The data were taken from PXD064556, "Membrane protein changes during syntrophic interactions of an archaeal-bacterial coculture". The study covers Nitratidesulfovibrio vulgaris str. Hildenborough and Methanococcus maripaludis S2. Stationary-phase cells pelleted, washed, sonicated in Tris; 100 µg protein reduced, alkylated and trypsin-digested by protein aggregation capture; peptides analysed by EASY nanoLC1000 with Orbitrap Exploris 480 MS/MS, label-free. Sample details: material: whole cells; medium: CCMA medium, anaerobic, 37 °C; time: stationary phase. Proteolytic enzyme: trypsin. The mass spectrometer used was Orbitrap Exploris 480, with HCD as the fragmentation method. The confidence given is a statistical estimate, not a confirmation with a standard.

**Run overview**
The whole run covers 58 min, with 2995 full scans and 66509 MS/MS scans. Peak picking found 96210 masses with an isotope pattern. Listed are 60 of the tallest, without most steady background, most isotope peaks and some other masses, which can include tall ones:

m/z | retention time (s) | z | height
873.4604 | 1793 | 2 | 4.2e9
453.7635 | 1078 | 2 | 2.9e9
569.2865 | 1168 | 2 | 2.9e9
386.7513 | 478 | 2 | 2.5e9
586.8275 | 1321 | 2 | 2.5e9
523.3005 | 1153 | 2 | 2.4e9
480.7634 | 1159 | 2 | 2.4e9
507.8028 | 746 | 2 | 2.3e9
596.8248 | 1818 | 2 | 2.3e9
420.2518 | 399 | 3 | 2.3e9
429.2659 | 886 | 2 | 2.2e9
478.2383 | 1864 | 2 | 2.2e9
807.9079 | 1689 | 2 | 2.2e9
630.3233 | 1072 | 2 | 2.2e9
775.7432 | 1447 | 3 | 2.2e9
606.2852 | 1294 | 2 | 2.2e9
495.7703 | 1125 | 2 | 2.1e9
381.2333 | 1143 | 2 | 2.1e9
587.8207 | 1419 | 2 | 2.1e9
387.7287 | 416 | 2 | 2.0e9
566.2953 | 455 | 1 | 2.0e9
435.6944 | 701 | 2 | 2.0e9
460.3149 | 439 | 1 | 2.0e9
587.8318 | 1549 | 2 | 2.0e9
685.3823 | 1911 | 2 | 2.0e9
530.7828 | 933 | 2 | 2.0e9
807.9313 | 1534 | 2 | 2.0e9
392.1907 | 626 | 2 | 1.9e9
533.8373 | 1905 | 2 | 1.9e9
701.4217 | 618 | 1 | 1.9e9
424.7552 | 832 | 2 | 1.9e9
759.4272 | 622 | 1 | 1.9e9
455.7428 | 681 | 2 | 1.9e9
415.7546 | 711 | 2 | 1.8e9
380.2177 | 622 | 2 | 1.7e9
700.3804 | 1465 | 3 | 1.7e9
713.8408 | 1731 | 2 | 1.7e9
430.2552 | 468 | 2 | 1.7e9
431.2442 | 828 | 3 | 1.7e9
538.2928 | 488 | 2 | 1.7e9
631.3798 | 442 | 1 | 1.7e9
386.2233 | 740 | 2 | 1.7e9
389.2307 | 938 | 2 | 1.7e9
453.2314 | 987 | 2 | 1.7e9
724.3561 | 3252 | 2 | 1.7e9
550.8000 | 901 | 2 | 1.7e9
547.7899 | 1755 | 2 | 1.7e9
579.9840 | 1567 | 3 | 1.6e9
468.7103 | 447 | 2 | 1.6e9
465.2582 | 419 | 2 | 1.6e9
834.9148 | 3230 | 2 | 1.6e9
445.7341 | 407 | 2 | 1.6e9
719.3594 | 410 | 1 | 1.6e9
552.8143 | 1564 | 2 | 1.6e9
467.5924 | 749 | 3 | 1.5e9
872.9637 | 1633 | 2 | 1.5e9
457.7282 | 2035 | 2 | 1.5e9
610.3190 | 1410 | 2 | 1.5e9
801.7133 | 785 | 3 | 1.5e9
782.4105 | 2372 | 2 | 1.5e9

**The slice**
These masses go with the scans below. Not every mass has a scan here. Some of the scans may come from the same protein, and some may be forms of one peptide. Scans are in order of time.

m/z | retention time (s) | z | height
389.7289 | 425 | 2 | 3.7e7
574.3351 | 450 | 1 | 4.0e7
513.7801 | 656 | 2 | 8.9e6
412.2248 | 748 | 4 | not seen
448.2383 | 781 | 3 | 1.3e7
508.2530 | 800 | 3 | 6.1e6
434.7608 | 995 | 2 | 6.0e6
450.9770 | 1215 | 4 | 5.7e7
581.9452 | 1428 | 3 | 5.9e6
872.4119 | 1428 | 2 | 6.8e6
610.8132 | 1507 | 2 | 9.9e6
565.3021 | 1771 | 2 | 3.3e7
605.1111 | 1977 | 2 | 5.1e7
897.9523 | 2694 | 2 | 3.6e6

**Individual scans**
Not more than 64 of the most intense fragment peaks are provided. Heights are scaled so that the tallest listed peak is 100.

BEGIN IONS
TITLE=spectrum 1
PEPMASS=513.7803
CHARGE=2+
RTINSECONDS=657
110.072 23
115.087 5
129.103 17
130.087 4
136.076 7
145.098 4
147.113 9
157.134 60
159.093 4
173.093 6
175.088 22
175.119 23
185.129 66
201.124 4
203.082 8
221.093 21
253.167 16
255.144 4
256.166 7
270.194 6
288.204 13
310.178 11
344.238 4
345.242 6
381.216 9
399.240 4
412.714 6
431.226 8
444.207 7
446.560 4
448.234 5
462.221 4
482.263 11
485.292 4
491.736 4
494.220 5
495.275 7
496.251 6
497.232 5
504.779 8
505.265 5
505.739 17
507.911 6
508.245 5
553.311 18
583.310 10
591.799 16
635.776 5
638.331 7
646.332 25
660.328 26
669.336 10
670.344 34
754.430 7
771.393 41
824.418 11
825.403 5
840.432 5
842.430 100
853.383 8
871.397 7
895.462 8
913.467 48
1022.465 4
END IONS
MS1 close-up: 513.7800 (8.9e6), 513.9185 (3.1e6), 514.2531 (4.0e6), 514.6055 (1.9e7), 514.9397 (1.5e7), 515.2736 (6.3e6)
Explained peaks: 147.113 [y1 +K]; 310.178 [y2 +Y]; 381.216 [y3 +A]; 482.263 [y4 +T]; 583.310 [y5 +T]; 670.344 [y6 +S]; 771.393 [y7 +T]; 842.430 [y8 +A]; 913.467 [y9 +A]; 185.129 [b2 +LA]; 256.166 [b3 +A]; 129.103 [y1-H2O]; 130.087 [y1-NH3]; 824.418 [y8-H2O]; 825.403 [y8-NH3]; 412.714 [y8-H2O++]; 895.462 [y9-H2O]; 448.234 [y9-H2O++]; 157.134 [a2]; 504.779 [parent-H2O++]; 505.265 [parent-NH3++]; 145.098 [int AT-CO]; 173.093 [int AT]; 136.076 [imm. Y]
Likeliest peptide: LAATSTTAYK (confidence 0.99)

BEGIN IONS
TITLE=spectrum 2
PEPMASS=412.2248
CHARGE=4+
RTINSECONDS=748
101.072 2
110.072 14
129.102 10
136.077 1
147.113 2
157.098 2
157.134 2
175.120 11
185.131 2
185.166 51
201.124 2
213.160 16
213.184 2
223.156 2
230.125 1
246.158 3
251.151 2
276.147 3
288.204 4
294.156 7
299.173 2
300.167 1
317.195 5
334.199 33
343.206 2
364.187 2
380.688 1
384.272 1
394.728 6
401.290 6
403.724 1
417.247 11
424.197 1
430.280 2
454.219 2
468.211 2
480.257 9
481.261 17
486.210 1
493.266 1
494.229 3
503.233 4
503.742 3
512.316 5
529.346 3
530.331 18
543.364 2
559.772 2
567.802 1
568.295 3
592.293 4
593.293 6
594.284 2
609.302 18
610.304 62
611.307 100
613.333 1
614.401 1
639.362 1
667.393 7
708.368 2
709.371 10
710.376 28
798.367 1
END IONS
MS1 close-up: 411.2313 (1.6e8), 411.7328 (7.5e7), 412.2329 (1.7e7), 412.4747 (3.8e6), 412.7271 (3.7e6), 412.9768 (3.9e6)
Explained peaks: 175.120 [y1 +R]; 288.204 [y2 +L]; 430.280 [y4 +AA]; 543.364 [y5 +L]; 614.401 [y6 +A]; 798.367 [b7]; 110.072 [imm. H]
Likeliest peptide: FRHNDGAHPALAALR (confidence 0.85)
Probably co-isolated: LVEYAAR (2+), giving 213.160 [b2]; 246.158 [y2]; 317.195 [y3]; 480.257 [y4]; 609.302 [y5]; 708.368 [y6]

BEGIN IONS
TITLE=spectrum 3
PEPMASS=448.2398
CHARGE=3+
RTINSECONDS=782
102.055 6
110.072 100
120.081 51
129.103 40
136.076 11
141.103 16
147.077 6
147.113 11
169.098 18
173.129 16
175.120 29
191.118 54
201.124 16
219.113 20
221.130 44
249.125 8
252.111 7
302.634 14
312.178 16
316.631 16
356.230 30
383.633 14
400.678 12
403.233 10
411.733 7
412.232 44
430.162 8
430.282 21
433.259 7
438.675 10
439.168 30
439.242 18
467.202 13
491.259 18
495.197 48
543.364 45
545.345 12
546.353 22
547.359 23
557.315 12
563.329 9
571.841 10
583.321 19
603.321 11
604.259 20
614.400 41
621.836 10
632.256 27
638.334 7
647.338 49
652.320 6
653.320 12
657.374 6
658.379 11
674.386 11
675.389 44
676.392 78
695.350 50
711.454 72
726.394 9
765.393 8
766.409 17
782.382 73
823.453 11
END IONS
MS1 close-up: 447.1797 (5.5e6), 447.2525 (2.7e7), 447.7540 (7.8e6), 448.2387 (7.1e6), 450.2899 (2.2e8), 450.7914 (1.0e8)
Against scan 2, the neutral mass is about 303.17 Da lighter. The peaks in common include scan 2's y1, y4, y5 and y6. Shifted by that mass: that scan's b7 to 495.197 (b5 here).
Explained peaks: 175.120 [y1 +R]; 430.282 [y4 +AAL]; 543.364 [y5 +L]; 614.400 [y6 +A]; 711.454 [y7 +P]; 356.230 [y7++]; 603.321 [y12++]; 252.111 [b2 +HN]; 495.197 [b5 +DGA]; 632.256 [b6 +H]; 316.631 [b6++]; 400.678 [b8++ +PA]; 467.202 [a5]; 604.259 [a6]; 110.072 [imm. H]
Likeliest peptide: HNDGAHPALAALR (confidence 0.99)

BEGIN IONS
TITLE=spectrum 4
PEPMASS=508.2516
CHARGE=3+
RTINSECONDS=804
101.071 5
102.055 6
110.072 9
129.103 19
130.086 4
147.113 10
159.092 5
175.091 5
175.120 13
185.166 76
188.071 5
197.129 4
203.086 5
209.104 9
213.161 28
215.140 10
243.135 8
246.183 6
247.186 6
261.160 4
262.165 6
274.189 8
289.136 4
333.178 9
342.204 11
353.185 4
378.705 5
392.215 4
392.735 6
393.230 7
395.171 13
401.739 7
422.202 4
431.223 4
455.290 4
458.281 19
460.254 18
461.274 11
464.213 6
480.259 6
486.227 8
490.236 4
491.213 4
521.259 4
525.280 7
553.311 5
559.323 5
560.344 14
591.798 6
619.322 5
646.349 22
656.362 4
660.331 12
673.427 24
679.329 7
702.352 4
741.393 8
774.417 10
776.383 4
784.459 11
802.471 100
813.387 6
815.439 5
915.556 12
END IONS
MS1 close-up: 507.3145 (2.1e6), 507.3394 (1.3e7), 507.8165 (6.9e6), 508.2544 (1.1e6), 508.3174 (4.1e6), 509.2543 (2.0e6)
Explained peaks: -
Likeliest peptide: no reliable match
A peptide near this m/z would explain some peaks: VIELVKGEK (2+), giving 147.113 [y1]; 213.161 [b2]; 333.178 [y3]; 342.204 [b3]; 461.274 [y4]; 560.344 [y5]; 673.427 [y6]; 802.471 [y7]; 915.556 [y8]

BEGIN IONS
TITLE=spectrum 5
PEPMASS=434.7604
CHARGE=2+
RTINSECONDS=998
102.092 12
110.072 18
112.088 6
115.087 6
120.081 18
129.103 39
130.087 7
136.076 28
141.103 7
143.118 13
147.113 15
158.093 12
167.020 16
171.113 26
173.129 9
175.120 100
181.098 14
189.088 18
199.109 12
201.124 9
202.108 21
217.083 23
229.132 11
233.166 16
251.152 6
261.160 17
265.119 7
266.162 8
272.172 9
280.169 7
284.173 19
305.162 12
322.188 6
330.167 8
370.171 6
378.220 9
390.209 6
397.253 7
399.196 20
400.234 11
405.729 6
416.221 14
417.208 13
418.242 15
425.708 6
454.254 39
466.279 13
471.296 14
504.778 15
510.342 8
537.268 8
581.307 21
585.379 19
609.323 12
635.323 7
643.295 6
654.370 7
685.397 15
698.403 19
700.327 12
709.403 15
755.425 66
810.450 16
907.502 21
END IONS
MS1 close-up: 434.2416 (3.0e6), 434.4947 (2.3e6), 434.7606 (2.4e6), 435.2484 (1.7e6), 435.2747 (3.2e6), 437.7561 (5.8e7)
Explained peaks: 147.113 [y1 +K]; 284.173 [y2 +H]; 397.253 [y3 +L]; 510.342 [y4 +L]; 698.403 [y6 +GM]; 755.425 [y7 +G]; 378.220 [y7++]; 171.113 [b2 +LG]; 129.103 [y1-H2O]; 130.087 [y1-NH3]; 266.162 [y2-H2O]; 454.254 [b5-H2O]; 143.118 [a2]; 110.072 [imm. H]
Likeliest peptide: LGGMLLHK (confidence 0.99)
Probably co-isolated: SEIPTVVTPTKDYKR (4+), giving 175.120 [y1]; 217.083 [b2]; 330.167 [b3]; 466.279 [y3]; 581.307 [y4]; 709.403 [y5]; 810.450 [y6]; 907.502 [y7]

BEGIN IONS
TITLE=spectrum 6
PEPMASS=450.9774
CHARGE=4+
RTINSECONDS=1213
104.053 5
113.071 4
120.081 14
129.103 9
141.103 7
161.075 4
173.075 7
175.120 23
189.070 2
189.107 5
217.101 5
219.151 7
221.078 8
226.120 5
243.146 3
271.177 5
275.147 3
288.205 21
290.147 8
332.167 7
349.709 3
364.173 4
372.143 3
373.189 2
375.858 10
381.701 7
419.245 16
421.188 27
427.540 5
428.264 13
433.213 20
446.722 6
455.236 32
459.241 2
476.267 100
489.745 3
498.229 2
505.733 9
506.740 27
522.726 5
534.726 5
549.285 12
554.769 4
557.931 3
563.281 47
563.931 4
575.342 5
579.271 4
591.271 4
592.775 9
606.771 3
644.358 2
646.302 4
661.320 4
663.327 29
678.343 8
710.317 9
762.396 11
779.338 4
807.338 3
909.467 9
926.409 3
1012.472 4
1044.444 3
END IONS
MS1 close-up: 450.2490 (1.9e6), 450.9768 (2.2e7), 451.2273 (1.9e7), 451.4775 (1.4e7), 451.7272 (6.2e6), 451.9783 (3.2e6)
Explained peaks: -
Likeliest peptide: not identified

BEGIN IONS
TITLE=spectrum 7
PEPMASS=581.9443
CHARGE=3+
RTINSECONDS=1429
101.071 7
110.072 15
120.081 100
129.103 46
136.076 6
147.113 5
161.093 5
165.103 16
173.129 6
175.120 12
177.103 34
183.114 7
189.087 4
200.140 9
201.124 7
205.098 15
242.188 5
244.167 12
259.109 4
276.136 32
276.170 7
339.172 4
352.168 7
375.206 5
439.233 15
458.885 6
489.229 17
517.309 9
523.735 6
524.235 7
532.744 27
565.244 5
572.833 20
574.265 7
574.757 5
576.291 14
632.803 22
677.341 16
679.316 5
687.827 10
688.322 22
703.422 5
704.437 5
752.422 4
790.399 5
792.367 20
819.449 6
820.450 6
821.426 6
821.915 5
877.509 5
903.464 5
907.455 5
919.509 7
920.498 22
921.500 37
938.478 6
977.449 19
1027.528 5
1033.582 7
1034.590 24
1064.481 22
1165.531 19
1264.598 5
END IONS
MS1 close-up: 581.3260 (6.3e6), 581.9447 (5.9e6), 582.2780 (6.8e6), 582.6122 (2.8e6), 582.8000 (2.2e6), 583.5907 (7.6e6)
Explained peaks: 175.120 [y1 +R]; 276.170 [y2 +T]; 439.233 [y3 +Y]; 576.291 [y4 +H]; 677.341 [y5 +T]; 339.172 [y5++]; 792.367 [y6 +D]; 977.449 [y8 +GQ]; 489.229 [y8++]; 1064.481 [y9 +S]; 532.744 [y9++]; 1165.531 [y10 +T]; 1264.598 [y11 +V]; 632.803 [y11++]; 205.098 [b2 +GF]; 352.168 [b3 +F]; 523.735 [y9-H2O++]; 524.235 [y9-NH3++]; 574.265 [y10-H2O++]; 574.757 [y10-NH3++]; 687.827 [y12-H2O++]; 688.322 [y12-NH3++]; 177.103 [a2]; 161.093 [int TS-CO]; 173.129 [int VT-CO]; 183.114 [int VT-H2O]; 189.087 [int TS]; 201.124 [int VT]; 276.136 [int FQ]; 375.206 [int FQV]; 101.071 [imm. Q]; 110.072 [imm. H]; 120.081 [imm. F]; 136.076 [imm. Y]
Likeliest peptide: GFFQVTSGQDTHYTR (confidence 0.99)

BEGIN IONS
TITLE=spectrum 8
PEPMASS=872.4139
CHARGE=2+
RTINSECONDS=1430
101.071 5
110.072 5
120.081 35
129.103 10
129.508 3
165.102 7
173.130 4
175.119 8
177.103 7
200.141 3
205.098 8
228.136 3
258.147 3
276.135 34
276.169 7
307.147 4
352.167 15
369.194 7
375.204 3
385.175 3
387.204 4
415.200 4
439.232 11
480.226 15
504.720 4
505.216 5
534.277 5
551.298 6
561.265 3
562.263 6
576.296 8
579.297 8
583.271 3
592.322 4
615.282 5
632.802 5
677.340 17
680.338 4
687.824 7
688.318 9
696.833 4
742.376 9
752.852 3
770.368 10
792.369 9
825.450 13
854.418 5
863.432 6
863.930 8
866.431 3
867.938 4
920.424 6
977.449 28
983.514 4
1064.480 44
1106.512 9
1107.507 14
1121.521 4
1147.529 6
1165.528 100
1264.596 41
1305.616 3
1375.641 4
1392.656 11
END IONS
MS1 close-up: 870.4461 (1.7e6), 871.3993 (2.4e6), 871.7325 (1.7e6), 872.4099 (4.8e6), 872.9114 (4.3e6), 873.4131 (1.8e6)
The same neutral mass as scan 7, in a different charge state and at about the same time. Recurring here: that scan's y4, y5, y6, y8, y9, y10, y11 and y11++.
Explained peaks: 175.119 [y1 +R]; 276.169 [y2 +T]; 439.232 [y3 +Y]; 576.296 [y4 +H]; 677.340 [y5 +T]; 792.369 [y6 +D]; 920.424 [y7 +Q]; 977.449 [y8 +G]; 1064.480 [y9 +S]; 1165.528 [y10 +T]; 583.271 [y10++]; 1264.596 [y11 +V]; 632.802 [y11++]; 1392.656 [y12 +Q]; 696.833 [y12++]; 770.368 [y13++ +F]; 205.098 [b2 +GF]; 352.167 [b3 +F]; 480.226 [b4 +Q]; 579.297 [b5 +V]; 680.338 [b6 +T]; 1147.529 [y10-H2O]; 1375.641 [y12-NH3]; 687.824 [y12-H2O++]; 688.318 [y12-NH3++]; 562.263 [b5-NH3]; 177.103 [a2]; 551.298 [a5]; 200.141 [int QV-CO]; 228.136 [int QV]; 276.135 [int FQ]; 375.204 [int FQV]; 101.071 [imm. Q]; 110.072 [imm. H]; 120.081 [imm. F]
Likeliest peptide: GFFQVTSGQDTHYTR (confidence 0.99)

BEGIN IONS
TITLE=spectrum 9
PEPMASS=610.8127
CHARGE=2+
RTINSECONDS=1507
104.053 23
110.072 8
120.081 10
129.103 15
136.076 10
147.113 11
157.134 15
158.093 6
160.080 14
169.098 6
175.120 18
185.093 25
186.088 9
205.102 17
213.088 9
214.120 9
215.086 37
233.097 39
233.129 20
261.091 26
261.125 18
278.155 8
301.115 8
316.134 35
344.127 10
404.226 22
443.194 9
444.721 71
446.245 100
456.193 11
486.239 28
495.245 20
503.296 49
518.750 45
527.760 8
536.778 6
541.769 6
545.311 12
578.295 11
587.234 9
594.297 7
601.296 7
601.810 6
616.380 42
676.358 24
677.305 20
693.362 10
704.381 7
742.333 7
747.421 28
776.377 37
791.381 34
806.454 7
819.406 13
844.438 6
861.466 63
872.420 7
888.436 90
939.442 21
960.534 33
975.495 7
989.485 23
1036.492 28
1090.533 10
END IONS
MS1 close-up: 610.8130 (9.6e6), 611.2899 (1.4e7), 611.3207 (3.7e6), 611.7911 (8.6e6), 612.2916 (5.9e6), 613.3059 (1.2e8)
Explained peaks: 175.120 [y1 +R]; 404.226 [y3 +TQ]; 503.296 [y4 +V]; 616.380 [y5 +I]; 747.421 [y6 +M]; 861.466 [y7 +N]; 960.534 [y8 +V]; 261.091 [b2 +EM]; 158.093 [y1-NH3]; 844.438 [y7-NH3]; 456.193 [b4-H2O]; 587.234 [b5-H2O]; 233.097 [a2]; 601.810 [parent-H2O++]; 104.053 [imm. M]
Likeliest peptide: EMVNMIVTQR (confidence 0.99)

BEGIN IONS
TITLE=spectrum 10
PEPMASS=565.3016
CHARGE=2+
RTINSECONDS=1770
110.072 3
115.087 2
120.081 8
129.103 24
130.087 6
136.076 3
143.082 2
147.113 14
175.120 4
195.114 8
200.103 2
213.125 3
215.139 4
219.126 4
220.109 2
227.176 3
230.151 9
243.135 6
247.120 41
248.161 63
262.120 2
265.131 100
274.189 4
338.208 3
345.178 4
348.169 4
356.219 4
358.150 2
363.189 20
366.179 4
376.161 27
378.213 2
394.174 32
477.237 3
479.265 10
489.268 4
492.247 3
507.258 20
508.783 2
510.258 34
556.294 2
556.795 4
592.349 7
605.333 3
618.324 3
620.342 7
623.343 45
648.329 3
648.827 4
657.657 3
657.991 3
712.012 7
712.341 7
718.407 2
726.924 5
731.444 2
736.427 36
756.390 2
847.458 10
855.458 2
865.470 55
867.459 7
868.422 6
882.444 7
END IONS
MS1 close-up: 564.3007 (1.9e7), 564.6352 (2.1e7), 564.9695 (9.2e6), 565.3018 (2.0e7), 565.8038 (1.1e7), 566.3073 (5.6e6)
Explained peaks: -
Likeliest peptide: none found

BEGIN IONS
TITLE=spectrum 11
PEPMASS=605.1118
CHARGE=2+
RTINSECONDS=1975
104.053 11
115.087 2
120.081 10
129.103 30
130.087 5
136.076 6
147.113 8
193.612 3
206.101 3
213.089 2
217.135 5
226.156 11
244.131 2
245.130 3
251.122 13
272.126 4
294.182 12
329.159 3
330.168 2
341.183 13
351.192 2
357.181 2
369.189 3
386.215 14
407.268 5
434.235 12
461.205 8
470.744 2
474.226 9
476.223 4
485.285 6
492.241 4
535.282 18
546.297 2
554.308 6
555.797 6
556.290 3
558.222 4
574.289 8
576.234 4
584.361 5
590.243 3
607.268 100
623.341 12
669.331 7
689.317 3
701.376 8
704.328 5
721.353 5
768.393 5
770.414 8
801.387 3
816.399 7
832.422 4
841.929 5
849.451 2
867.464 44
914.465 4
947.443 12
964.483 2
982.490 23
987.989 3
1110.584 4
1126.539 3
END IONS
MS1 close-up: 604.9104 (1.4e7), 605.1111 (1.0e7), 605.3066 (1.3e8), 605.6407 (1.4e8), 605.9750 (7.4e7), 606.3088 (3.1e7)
Explained peaks: -
Likeliest peptide: unassigned
A peptide near this m/z would explain some peaks: MFGRDPKDPFSEIFK (3+), giving 147.113 [y1]; 294.182 [y2]; 407.268 [y3]; 492.241 [b4]; 607.268 [b5]; 623.341 [y5]; 867.464 [y7]; 947.443 [b8]; 982.490 [y8]; 1110.584 [y9]

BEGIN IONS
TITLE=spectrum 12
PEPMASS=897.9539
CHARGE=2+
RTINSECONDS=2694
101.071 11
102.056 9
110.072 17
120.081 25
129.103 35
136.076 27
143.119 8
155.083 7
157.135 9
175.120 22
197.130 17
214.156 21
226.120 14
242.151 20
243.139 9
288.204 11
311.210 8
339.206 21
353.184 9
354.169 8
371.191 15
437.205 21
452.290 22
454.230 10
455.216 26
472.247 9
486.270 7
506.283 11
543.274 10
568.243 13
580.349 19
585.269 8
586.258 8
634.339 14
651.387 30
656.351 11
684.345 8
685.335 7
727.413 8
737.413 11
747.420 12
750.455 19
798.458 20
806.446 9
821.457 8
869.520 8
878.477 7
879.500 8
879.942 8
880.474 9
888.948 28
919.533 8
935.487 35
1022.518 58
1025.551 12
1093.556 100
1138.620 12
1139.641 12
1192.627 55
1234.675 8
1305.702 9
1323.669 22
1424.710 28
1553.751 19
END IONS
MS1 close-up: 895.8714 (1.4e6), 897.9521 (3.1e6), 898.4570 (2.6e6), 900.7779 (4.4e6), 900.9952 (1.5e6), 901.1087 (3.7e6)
Explained peaks: 175.120 [y1 +R]; 506.283 [y4 +SLM]; 634.339 [y5 +Q]; 747.420 [y6 +L]; 878.477 [y7 +M]; 935.487 [y8 +G]; 1022.518 [y9 +S]; 1093.556 [y10 +A]; 1192.627 [y11 +V]; 1323.669 [y12 +M]; 1424.710 [y13 +T]; 1553.751 [y14 +E]; 242.151 [b2 +QL]; 371.191 [b3 +E]; 472.247 [b4 +T]; 353.184 [b3-H2O]; 354.169 [b3-NH3]; 454.230 [b4-H2O]; 455.216 [b4-NH3]; 585.269 [b5-H2O]; 586.258 [b5-NH3]; 684.345 [b6-H2O]; 685.335 [b6-NH3]; 101.071 [a1]; 214.156 [a2]; 888.948 [parent-H2O++]; 102.056 [imm. E]
Likeliest peptide: QLETMVASGMLQSLMR (confidence 0.99)

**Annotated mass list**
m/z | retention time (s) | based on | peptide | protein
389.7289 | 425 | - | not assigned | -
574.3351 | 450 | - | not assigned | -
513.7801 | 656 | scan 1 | LAATSTTAYK | Flagellar hook protein FlgE (Q72FA7)
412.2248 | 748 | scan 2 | FRHNDGAHPALAALR | HDIG domain protein (Q726T5)
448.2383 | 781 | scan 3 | HNDGAHPALAALR | HDIG domain protein (Q726T5)
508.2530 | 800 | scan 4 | not assigned | -
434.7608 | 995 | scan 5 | LGGMLLHK | HDIG domain protein (Q726T5)
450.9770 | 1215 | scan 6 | not assigned | -
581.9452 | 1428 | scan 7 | GFFQVTSGQDTHYTR | Flagellar hook protein FlgE (Q72FA7)
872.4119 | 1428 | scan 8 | GFFQVTSGQDTHYTR | Flagellar hook protein FlgE (Q72FA7)
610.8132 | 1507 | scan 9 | EMVNMIVTQR | Flagellar hook protein FlgE (Q72FA7)
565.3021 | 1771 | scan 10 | not assigned | -
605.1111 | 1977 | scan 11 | not assigned | -
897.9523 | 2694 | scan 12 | QLETMVASGMLQSLMR | HDIG domain protein (Q726T5)

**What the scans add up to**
- Scans 1, 7, 8 and 9: 3 peptides of Flagellar hook protein FlgE (DVU_0307, Q72FA7, Nitratidesulfovibrio vulgaris). These scans cover residues 95-109, 356-365 and 465-474 of its 498 residues.
- Scans 2, 3, 5 and 12: 4 peptides of HDIG domain protein (DVU_3021, Q726T5, Nitratidesulfovibrio vulgaris). These scans cover residues 132-146, 255-270 and 359-366 of its 456 residues.